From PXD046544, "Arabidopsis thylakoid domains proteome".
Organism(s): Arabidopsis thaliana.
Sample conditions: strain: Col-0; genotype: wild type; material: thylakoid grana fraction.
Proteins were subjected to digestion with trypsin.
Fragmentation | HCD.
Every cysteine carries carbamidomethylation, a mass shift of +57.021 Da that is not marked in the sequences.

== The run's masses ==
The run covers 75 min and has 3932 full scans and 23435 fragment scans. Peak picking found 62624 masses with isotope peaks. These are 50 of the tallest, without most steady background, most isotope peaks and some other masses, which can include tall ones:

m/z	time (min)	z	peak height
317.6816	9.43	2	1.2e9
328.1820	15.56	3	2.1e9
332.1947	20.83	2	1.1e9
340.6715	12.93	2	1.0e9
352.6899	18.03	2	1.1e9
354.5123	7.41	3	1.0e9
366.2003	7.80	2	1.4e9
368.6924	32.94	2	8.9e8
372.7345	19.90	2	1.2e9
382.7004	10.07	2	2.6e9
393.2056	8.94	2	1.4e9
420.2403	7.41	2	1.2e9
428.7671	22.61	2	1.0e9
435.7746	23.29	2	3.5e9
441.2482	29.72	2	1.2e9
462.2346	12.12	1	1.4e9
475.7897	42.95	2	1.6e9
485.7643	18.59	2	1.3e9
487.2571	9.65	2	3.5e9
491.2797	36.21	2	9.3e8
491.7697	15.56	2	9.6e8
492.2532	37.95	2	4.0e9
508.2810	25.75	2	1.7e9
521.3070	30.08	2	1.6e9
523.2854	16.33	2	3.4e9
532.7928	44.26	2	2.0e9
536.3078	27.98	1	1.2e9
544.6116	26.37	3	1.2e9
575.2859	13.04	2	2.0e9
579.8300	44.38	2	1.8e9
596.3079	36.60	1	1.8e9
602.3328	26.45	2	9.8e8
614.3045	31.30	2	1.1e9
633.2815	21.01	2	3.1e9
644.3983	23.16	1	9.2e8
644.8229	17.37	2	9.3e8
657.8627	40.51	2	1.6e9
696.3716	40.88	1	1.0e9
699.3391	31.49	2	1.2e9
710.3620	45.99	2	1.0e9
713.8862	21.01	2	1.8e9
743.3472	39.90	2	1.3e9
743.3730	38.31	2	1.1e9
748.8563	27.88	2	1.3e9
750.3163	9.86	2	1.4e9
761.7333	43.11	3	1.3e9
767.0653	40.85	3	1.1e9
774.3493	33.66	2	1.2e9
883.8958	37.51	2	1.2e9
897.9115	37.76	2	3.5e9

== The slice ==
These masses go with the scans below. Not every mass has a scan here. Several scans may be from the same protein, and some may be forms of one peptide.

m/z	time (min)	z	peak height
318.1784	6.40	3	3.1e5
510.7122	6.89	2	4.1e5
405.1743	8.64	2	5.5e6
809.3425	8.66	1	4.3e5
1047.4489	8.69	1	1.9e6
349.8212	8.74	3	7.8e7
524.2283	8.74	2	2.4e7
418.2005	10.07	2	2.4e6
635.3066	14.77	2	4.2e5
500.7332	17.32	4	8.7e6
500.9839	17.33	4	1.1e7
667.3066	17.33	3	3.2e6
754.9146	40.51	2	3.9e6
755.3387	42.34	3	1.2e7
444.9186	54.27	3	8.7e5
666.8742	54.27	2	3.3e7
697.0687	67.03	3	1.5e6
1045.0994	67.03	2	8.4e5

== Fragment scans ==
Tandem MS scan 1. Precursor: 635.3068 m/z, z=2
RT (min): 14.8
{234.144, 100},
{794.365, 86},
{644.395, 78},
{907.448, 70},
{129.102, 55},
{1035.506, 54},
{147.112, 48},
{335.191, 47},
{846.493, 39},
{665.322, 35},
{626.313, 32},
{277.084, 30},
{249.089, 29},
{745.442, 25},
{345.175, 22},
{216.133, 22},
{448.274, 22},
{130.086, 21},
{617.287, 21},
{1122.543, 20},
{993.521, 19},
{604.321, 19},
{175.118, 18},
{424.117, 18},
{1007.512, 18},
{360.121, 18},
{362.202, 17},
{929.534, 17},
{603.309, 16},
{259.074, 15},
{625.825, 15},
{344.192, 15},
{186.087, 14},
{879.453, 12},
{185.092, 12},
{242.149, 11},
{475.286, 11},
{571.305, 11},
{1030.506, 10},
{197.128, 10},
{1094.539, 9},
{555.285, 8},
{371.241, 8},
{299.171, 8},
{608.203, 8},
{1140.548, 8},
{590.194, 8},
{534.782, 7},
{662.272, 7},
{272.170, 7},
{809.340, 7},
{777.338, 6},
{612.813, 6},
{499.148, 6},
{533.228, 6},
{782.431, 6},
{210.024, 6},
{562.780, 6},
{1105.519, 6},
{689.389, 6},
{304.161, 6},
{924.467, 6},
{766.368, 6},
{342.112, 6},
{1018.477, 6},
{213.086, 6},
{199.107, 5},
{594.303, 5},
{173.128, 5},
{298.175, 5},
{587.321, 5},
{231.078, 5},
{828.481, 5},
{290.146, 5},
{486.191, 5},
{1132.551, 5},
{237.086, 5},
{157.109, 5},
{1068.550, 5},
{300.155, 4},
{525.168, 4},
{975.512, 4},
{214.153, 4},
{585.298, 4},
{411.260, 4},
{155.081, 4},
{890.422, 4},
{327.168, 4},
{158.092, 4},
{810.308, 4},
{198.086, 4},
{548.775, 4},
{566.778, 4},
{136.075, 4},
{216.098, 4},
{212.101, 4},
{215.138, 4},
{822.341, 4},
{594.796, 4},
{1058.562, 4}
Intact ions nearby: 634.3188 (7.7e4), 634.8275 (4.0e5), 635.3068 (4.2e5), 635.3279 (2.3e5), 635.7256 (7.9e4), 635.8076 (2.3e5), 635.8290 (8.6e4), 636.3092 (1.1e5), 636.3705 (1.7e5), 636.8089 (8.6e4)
Top hit: M[+15.9949]EM[+15.9949]TTPVITSK
Match confidence: 99%
Other contenders: none close
Protein: Heme-binding-like protein At3g10130, chloroplastic (At3g10130, Q9SR77)
Peak labels:
234.144 y2
644.395 y6
129.102 y1-H2O
147.112 y1
335.191 y3
846.493 y8
277.084 b2
249.089 a2
745.442 y7
216.133 y2-H2O
448.274 y4
130.086 y1-NH3
993.521 y9
424.117 b3
360.121 b3-CH4SO
603.309 precursor-CH4SO²⁺
259.074 b2-H2O
608.203 b5-H2O
213.086 b2-CH4SO
298.175 int. TPV
828.481 y8-H2O
300.155 int. TTP
525.168 b4
975.512 y9-H2O
411.260 int. TPVI
822.341 b7
1058.562 y10-CH4SO

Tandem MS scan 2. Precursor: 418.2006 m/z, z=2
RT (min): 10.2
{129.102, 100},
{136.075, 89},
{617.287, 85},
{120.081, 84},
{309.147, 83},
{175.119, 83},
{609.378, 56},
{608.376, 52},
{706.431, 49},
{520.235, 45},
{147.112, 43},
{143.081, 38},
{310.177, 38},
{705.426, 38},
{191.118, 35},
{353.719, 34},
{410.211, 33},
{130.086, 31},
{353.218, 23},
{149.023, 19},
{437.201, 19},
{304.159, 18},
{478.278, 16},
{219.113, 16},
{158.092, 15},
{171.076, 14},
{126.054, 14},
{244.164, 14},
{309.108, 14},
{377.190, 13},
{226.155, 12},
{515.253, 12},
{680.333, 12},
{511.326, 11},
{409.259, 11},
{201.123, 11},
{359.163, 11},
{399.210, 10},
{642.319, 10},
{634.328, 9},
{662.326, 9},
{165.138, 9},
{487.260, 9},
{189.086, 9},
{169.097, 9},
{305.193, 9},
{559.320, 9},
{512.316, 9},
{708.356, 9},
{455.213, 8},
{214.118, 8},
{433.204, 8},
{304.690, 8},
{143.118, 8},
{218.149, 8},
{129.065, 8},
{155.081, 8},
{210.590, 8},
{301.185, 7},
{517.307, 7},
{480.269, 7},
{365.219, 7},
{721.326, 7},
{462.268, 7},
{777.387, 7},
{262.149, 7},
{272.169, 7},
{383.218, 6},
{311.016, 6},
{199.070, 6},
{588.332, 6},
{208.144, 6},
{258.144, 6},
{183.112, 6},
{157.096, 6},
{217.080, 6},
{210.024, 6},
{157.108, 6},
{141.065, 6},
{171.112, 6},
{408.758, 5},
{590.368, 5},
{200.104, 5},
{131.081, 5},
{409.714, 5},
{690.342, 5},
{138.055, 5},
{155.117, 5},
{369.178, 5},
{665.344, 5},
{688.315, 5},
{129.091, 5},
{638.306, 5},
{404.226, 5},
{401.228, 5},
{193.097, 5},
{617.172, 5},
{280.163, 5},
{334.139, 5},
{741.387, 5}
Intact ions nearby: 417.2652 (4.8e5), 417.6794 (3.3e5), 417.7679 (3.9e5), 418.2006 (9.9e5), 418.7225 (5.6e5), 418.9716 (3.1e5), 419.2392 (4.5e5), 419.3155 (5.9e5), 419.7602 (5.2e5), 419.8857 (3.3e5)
Top hit: FAPSEER
Match confidence: 99%
Other contenders: none close
Protein: ATP-dependent zinc metalloprotease FTSH 5, chloroplastic (FTSH5, Q9FH02) (or a close relative)
Peak labels:
617.287 y5
120.081 immonium F
309.147 y5²⁺
175.119 y1
520.235 y4
191.118 a2
304.159 y2
219.113 b2
158.092 y1-NH3
433.204 y3
157.108 y1-H2O
688.315 y6

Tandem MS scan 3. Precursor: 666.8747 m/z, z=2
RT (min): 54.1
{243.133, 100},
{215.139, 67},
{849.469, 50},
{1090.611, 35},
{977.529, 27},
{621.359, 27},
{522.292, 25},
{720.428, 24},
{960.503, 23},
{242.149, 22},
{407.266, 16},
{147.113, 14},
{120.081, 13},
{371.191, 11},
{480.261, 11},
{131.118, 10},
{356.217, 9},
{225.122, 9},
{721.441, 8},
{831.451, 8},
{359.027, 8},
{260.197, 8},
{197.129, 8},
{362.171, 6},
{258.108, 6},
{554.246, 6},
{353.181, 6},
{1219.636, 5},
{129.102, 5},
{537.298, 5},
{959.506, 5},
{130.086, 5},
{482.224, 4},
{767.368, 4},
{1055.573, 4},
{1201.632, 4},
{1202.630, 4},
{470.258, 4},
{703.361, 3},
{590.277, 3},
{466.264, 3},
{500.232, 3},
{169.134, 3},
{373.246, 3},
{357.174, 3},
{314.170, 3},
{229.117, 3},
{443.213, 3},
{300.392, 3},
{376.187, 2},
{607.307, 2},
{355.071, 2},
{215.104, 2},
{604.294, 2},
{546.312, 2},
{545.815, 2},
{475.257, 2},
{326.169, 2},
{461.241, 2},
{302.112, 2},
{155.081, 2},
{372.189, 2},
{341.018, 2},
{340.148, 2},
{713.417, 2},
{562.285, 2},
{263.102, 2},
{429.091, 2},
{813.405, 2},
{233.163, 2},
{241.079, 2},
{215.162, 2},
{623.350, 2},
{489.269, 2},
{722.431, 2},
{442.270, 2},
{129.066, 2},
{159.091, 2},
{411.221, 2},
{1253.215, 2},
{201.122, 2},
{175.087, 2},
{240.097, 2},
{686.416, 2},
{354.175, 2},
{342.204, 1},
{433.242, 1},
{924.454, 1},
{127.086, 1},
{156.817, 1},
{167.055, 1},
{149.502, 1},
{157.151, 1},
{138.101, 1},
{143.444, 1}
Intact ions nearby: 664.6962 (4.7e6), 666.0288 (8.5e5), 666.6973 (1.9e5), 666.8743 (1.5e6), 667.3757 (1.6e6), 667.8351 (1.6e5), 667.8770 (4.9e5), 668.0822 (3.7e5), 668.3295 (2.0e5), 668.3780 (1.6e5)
Top hit: LELQEVVDFLK
Match confidence: 99%
Other contenders: none close
Protein: ATP-dependent zinc metalloprotease FTSH 5, chloroplastic (FTSH5, Q9FH02) (or a close relative)
Peak labels:
243.133 b2
215.139 a2
849.469 y7
1090.611 y9
977.529 y8
621.359 y5
522.292 y4
720.428 y6
960.503 y8-NH3
242.149 int. LQ
407.266 y3
147.113 y1
120.081 immonium F
371.191 int. ELQ
480.261 y8-H2O²⁺
356.217 b3
225.122 b2-H2O
831.451 y7-H2O
260.197 y2
362.171 int. VDF
258.108 int. QE
353.181 int. ELQ-H2O
129.102 y1-H2O
537.298 y9-NH3²⁺
130.086 y1-NH3
1202.630 y10-NH3
470.258 int. LQEV
466.264 b4-H2O
500.232 int. ELQE
357.174 int. QEV
314.170 int. VVD
229.117 int. EV
443.213 int. EVVD
376.187 int. DFL
215.104 int. VD
546.312 y9²⁺ M+1
545.815 y9²⁺
475.257 int. VDFL
461.241 int. VVDF
263.102 int. DF
489.269 y8²⁺
201.122 int. EV-CO
240.097 int. QE-H2O

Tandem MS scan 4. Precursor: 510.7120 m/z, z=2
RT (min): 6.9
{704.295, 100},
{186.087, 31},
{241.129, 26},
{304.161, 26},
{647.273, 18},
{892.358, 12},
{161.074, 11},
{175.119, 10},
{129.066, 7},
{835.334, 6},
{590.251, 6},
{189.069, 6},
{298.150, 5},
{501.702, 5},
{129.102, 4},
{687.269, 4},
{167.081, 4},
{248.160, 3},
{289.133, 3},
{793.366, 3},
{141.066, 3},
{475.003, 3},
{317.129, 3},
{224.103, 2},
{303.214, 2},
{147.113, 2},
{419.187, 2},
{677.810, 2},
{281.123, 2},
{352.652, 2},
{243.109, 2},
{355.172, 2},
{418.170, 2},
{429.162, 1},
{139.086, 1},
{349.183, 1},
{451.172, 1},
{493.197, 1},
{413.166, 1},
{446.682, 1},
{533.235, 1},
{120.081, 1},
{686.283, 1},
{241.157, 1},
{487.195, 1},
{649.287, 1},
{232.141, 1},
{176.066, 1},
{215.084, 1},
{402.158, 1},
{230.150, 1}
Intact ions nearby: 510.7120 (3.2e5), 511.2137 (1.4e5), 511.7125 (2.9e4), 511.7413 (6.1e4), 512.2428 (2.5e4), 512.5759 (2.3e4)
Top hit: GAGMGGGNDER
Match confidence: 99%
Other contenders: none close
Protein: ATP-dependent zinc metalloprotease FTSH 5, chloroplastic (FTSH5, Q9FH02) (or a close relative)
Peak labels:
704.295 y7
186.087 b3
304.161 y2
647.273 y6
892.358 y9
161.074 int. GM-CO
175.119 y1
129.066 b2
835.334 y8
590.251 y5
189.069 int. GM
501.702 precursor-H2O²⁺
687.269 y7-NH3
289.133 a4
317.129 b4
419.187 y3
352.652 y7²⁺
418.170 y8²⁺
446.682 y9²⁺
533.235 y4
686.283 y7-H2O
402.158 y3-NH3

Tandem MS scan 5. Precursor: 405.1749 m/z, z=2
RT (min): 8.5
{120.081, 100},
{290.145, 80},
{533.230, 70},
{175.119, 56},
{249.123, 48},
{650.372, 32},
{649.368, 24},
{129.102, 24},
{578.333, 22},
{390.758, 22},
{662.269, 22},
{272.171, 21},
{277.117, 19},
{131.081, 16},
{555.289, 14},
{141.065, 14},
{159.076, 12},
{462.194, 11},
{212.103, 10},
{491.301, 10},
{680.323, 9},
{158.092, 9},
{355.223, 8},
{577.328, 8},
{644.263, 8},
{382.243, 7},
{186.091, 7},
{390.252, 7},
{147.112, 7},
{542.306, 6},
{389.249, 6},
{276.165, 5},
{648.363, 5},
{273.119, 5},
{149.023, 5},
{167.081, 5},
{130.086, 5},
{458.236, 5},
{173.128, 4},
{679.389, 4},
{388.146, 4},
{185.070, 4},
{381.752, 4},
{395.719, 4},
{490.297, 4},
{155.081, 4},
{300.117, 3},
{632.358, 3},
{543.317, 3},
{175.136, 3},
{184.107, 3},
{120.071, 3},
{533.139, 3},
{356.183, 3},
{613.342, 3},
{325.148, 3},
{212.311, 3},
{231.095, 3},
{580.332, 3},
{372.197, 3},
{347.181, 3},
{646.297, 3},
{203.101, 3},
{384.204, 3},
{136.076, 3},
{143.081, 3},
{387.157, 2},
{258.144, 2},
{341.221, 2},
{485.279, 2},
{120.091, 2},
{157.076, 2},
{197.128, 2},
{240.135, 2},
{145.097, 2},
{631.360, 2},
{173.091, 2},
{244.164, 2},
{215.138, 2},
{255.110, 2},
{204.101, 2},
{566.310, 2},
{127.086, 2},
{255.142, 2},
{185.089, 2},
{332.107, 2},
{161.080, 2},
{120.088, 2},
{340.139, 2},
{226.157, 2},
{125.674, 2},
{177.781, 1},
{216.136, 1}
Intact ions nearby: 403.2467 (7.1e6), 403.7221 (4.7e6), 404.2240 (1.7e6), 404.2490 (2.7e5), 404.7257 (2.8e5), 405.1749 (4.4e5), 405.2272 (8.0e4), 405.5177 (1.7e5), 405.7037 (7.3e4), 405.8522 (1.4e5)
Top hit: FEAGDDR
Match confidence: 95%
Other contenders: none close
Protein: Photosystem I reaction center subunit V, chloroplastic (PSAG, Q9S7N7)
Peak labels:
120.081 immonium F
290.145 y2
533.230 y5
175.119 y1
249.123 a2
662.269 y6
277.117 b2
462.194 y4
158.092 y1-NH3
644.263 y6-H2O
273.119 y2-NH3
388.146 y3-NH3
387.157 y3-H2O

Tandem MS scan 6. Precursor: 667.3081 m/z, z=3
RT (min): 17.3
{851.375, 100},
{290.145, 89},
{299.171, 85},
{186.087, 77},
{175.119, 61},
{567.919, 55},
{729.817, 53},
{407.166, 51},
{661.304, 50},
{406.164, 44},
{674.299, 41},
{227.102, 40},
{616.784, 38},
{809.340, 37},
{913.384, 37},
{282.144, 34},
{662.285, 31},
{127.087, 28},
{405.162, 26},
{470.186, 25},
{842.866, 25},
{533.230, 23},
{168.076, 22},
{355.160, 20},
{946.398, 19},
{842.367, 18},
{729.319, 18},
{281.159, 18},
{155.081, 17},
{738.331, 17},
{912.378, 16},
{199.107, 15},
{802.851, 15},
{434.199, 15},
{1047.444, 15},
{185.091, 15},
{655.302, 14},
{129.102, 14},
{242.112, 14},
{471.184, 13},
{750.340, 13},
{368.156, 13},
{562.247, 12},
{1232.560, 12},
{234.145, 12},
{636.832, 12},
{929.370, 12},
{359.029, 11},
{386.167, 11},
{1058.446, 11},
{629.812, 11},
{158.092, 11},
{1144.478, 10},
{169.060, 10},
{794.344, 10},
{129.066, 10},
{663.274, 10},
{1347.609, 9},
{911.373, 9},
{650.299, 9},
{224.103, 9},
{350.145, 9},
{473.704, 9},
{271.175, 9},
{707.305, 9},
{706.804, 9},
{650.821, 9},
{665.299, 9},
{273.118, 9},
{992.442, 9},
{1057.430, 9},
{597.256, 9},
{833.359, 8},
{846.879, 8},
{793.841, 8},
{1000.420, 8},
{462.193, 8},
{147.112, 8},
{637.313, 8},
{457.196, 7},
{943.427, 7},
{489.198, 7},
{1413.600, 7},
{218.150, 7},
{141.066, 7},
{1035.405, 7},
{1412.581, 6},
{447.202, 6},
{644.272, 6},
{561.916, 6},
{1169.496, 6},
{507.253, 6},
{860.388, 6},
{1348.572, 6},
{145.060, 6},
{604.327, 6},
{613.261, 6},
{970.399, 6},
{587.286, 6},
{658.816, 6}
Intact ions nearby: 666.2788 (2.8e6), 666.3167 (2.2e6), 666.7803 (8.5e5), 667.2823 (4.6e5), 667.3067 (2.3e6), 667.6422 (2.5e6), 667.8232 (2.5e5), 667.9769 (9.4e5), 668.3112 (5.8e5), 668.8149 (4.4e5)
Compared with scan 5, this peptide measures about 1190.57 Da heavier. The peaks in common include scan 5's y1, y2, y4 and y5.
Top hit: QGLPEQN[+0.9840]GKTHFEAGDDR
Match confidence: 99%
Other contenders: none close
Protein: Photosystem I reaction center subunit V, chloroplastic (PSAG, Q9S7N7)
Peak labels:
851.375 y15²⁺
290.145 y2
299.171 b3
186.087 b2
175.119 y1
567.919 y15³⁺
729.817 y13-NH3²⁺
661.304 precursor-H2O³⁺
674.299 y12²⁺
227.102 int. PE
616.784 y11²⁺
809.340 y7
282.144 b3-NH3
470.186 int. PEQN[+0.9840]
842.866 y15-NH3²⁺
533.230 y5
168.076 b2-H2O
355.160 int. PEQ
946.398 y8
842.367 y15-H2O²⁺
729.319 y13-H2O²⁺
281.159 b3-H2O
738.331 y13²⁺
199.107 int. PE-CO
802.851 y14²⁺
1047.444 y9
655.302 int. PEQN[+0.9840]GK
750.340 b7-H2O
1232.560 y11
929.370 y8-NH3
158.092 a2
169.060 b2-NH3
794.344 y14-H2O²⁺ M+1
129.066 int. AG
473.704 y8²⁺
271.175 a3
665.299 y12-H2O²⁺
273.118 y2-NH3
846.879 b16-H2O²⁺
793.841 y14-H2O²⁺
462.193 y4
507.253 b5-H2O
587.286 b11-H2O²⁺

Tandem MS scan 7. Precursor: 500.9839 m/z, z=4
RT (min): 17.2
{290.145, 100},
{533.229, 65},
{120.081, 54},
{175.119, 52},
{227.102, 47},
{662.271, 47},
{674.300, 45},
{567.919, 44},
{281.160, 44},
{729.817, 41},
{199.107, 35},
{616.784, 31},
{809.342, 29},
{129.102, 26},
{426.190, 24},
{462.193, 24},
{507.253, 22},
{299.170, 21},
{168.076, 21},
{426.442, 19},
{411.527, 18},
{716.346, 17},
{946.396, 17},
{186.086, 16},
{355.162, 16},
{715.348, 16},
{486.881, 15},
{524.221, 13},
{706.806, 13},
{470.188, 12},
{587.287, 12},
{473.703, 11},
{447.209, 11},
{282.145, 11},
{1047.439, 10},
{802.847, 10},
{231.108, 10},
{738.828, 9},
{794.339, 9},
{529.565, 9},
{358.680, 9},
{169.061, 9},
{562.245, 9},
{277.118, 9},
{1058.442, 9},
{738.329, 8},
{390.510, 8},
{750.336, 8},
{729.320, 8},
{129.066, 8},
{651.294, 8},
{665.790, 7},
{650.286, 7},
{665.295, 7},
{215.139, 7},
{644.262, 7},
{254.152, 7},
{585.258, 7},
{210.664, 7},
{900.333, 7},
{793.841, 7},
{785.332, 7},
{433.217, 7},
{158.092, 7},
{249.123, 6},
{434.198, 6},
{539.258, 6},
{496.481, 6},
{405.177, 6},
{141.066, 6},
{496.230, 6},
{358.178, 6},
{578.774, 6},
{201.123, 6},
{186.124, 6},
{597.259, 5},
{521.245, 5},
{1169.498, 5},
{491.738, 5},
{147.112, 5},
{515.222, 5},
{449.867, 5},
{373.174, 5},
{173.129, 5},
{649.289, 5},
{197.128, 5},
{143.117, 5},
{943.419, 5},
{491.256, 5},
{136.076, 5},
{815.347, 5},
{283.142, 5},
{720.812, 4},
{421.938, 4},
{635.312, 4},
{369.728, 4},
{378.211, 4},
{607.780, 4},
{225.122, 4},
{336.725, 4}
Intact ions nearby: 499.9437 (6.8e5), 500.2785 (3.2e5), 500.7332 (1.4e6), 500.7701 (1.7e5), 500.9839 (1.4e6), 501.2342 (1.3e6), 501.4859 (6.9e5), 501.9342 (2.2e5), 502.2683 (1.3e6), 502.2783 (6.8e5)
Top hit: QGLPEQN[+0.9840]GKTHFEAGDDR isolated at M+1
Match confidence: 90%
Other contenders: none close
Protein: Photosystem I reaction center subunit V, chloroplastic (PSAG, Q9S7N7)
Peak labels:
290.145 y2
533.229 y5
120.081 immonium F
175.119 y1
227.102 int. PE
662.271 y6
674.300 y12²⁺
567.919 y15³⁺
281.160 b3-H2O
729.817 y13-NH3²⁺
199.107 int. PE-CO
616.784 y11²⁺
809.342 y7
426.190 y15⁴⁺
462.193 y4
507.253 b5-H2O
299.170 b3
168.076 b2-H2O
426.442 y15⁴⁺ M+1
411.527 y11³⁺
946.396 y8
186.086 b2
355.162 int. PEQ
524.221 y9²⁺
470.188 int. PEQN[+0.9840]
587.287 b11-H2O²⁺
473.703 y8²⁺
282.145 b3-NH3
1047.439 y9
802.847 y14²⁺
738.828 y13²⁺ M+1
794.339 y14-NH3²⁺
169.061 b2-NH3
277.118 int. FE
738.329 y13²⁺
750.336 b7-H2O
729.320 y13-H2O²⁺
129.066 int. AG
665.790 y12-NH3²⁺
665.295 y12-H2O²⁺
644.262 y6-H2O
793.841 y14-H2O²⁺
158.092 a2
249.123 int. FE-CO
496.481 precursor-NH3⁴⁺
405.177 y3
496.230 precursor-H2O⁴⁺
186.124 int. GK
515.222 y5-H2O
449.867 y12³⁺
635.312 b6-H2O
378.211 b4-H2O
607.780 y11-H2O²⁺

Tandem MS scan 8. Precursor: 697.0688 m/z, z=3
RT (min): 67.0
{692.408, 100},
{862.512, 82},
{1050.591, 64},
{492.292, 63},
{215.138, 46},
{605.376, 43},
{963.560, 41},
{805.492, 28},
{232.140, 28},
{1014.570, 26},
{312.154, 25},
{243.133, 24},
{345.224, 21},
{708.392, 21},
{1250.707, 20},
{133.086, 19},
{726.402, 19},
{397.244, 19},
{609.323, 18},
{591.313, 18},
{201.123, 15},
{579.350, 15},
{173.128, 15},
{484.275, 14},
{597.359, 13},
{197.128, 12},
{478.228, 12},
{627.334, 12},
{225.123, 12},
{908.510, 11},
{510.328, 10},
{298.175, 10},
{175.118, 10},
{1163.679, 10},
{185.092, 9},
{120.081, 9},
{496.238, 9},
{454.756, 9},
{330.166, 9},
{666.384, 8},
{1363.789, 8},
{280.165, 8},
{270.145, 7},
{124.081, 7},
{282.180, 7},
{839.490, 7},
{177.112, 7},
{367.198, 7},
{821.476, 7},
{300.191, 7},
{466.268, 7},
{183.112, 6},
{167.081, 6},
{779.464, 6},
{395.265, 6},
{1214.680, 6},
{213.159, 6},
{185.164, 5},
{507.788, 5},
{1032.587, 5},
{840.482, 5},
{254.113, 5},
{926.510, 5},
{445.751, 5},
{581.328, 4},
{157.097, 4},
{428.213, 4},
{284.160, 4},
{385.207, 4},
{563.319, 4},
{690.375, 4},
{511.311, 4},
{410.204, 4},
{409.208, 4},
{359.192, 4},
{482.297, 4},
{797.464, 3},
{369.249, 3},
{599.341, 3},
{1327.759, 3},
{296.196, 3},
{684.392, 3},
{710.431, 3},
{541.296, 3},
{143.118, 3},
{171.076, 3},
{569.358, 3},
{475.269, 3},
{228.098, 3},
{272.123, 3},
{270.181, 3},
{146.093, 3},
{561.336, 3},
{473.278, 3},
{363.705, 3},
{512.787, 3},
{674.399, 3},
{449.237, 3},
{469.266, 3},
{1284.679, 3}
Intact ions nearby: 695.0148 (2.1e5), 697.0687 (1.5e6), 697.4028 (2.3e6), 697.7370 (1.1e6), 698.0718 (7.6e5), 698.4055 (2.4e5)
Top hit: ELSPSIVISLSTGLSLFLGR
Match confidence: 99%
Other contenders: none close
Protein: Photosystem I reaction center subunit V, chloroplastic (PSAG, Q9S7N7)
Peak labels:
692.408 y6
862.512 y8
1050.591 y10
492.292 y4
215.138 a2
605.376 y5
963.560 y9
805.492 y7
232.140 y2
312.154 b3-H2O
243.133 b2
345.224 y3
708.392 b7-H2O
1250.707 y12
726.402 b7
397.244 int. PSIV
609.323 b6-H2O
201.123 int. LS
173.128 int. LS-CO
597.359 int. PSIVIS
627.334 b6
225.123 b2-H2O
908.510 b9-H2O
510.328 int. PSIVI
298.175 int. LSP
175.118 y1
1163.679 y11
185.092 int. SP
120.081 immonium F
496.238 b5-H2O
330.166 b3
1363.789 y13
280.165 int. LSP-H2O
282.180 int. SIV-H2O
839.490 b8
821.476 b8-H2O
300.191 int. SIV
183.112 int. LS-H2O
167.081 int. SP-H2O
779.464 y15-H2O²⁺
213.159 int. IV
185.164 int. IV-CO
1032.587 y10-H2O
254.113 int. SPS-H2O
926.510 b9
157.097 int. SP-CO
385.207 int. LSPS
409.208 b4-H2O
359.192 int. LSTG
599.341 a6
475.269 y4-NH3
272.123 int. SPS
473.278 y9-H2O²⁺
674.399 y6-H2O

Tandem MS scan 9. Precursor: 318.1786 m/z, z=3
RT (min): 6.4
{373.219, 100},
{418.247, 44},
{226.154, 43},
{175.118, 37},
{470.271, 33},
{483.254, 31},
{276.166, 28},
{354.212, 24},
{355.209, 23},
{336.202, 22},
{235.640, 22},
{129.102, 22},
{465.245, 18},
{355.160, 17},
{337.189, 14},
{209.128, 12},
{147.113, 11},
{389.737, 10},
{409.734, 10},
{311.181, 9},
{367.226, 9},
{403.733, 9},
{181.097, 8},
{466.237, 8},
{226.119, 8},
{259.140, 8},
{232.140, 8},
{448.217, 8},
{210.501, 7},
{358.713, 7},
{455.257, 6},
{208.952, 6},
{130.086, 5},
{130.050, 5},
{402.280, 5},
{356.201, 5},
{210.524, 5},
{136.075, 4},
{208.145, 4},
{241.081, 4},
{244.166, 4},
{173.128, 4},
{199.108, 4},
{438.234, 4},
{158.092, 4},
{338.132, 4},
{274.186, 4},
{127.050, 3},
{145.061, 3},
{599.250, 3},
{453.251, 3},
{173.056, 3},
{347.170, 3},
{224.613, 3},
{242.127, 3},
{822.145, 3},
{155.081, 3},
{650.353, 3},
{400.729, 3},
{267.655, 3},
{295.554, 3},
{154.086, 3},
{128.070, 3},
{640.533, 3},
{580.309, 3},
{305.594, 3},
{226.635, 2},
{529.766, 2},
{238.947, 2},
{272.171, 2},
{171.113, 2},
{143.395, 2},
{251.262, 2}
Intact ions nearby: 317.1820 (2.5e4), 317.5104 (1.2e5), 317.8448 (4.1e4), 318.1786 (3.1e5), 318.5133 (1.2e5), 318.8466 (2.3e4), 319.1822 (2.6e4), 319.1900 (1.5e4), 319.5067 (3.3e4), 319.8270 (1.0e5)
Top hit: KPQEPPTR
Match confidence: 99%
Other contenders: none close
Protein: Translation initiation factor IF3-2, chloroplastic (IF3-2, O82234)
Peak labels:
373.219 y3
226.154 b2
175.118 y1
470.271 y4
483.254 b4
276.166 y2
354.212 b3
355.209 y3-H2O
336.202 b3-H2O
235.640 y4²⁺
465.245 b4-H2O
355.160 int. PQE
337.189 b3-NH3
209.128 b2-NH3
181.097 int. PT-H2O
226.119 int. PQ
259.140 y2-NH3
455.257 a4
208.145 b2-H2O
199.108 int. PT
158.092 y1-NH3
580.309 b5
226.635 y4-H2O²⁺
171.113 int. PT-CO

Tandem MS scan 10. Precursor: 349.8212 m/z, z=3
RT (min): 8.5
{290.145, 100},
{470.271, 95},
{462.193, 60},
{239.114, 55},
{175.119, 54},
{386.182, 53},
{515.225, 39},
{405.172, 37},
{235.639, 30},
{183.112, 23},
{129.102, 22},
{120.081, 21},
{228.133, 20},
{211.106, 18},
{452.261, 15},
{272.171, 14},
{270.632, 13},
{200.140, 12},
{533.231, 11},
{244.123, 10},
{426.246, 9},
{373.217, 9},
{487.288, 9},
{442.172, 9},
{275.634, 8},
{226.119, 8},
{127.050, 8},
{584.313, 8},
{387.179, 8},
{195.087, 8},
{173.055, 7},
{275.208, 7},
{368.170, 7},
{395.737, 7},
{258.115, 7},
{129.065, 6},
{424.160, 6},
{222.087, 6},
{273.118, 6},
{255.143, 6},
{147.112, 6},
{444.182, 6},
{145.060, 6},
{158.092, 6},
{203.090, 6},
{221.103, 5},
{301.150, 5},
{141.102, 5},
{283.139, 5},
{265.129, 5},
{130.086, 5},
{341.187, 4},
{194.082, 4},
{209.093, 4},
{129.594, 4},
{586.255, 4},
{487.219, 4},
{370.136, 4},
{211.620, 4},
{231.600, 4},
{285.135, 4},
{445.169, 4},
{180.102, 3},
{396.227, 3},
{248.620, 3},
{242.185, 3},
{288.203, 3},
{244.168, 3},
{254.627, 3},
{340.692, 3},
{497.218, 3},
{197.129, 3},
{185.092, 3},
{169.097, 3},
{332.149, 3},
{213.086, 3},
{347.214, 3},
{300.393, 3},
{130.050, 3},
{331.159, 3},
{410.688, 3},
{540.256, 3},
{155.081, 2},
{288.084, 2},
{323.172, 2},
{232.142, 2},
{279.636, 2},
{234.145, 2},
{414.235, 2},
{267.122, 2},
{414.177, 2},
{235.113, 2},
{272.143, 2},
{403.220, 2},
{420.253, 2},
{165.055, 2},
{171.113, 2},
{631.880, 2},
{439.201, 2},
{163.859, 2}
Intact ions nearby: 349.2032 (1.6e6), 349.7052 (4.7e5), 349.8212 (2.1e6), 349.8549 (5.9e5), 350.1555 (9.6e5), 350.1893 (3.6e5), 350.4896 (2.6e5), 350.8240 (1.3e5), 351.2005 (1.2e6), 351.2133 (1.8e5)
Relative to scan 5, this peptide measures about 238.11 Da heavier. The peaks in common include scan 5's y1, y2, y4 and y5. Shifted by that mass: that scan's b2 to 515.225 (b4 here).
Top hit: THFEAGDDR
Match confidence: 99%
Other contenders: none close
Protein: Photosystem I reaction center subunit V, chloroplastic (PSAG, Q9S7N7)
Peak labels:
290.145 y2
462.193 y4
239.114 b2
175.119 y1
386.182 b3
515.225 b4
405.172 y3
120.081 immonium F
533.231 y5
173.055 int. GD
368.170 b3-H2O
258.115 b4²⁺
129.065 int. AG
273.118 y2-NH3
444.182 y4-H2O
145.060 int. GD-CO
158.092 y1-NH3
203.090 y3²⁺
221.103 b2-H2O
194.082 y3-H2O²⁺
586.255 b5
231.600 y4²⁺
285.135 int. HF
445.169 y4-NH3
497.218 b4-H2O
288.084 int. GDD
267.122 y5²⁺
414.177 int. HFE

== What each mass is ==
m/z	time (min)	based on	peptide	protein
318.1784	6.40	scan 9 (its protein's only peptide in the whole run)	KPQEPPTR	IF3-2 (rests on one peptide)
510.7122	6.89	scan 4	GAGMGGGNDER	FTSH5 (or a close relative)
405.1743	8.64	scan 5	FEAGDDR	PSAG
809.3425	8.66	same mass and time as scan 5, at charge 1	FEAGDDR	PSAG
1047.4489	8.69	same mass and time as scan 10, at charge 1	THFEAGDDR	PSAG
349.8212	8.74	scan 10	THFEAGDDR	PSAG
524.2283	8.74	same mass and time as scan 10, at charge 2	THFEAGDDR	PSAG
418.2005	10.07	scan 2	FAPSEER	FTSH5 (or a close relative)
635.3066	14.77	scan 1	M[+15.9949]EM[+15.9949]TTPVITSK	At3g10130
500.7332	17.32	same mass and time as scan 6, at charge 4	QGLPEQN[+0.9840]GKTHFEAGDDR	PSAG
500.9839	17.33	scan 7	QGLPEQN[+0.9840]GKTHFEAGDDR isolated at M+1	PSAG
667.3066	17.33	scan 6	QGLPEQN[+0.9840]GKTHFEAGDDR	PSAG
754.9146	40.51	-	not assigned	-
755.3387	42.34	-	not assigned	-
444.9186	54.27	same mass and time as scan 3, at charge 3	LELQEVVDFLK	FTSH5 (or a close relative)
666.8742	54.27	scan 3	LELQEVVDFLK	FTSH5 (or a close relative)
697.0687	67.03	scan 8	ELSPSIVISLSTGLSLFLGR	PSAG
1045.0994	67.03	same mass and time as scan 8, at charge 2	ELSPSIVISLSTGLSLFLGR	PSAG

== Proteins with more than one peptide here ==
- Scans 2, 3 and 4: 3 peptides of ATP-dependent zinc metalloprotease FTSH 5, chloroplastic (FTSH5, Q9FH02). These scans cover residues 260-270, 359-369 and 546-552 of its 704 residues. Each could also come from a close relative.
- Scans 5, 6, 7, 8 and 10: 4 peptides of Photosystem I reaction center subunit V, chloroplastic (PSAG, Q9S7N7). These scans cover residues 61-80 and 94-111 of its 160 residues.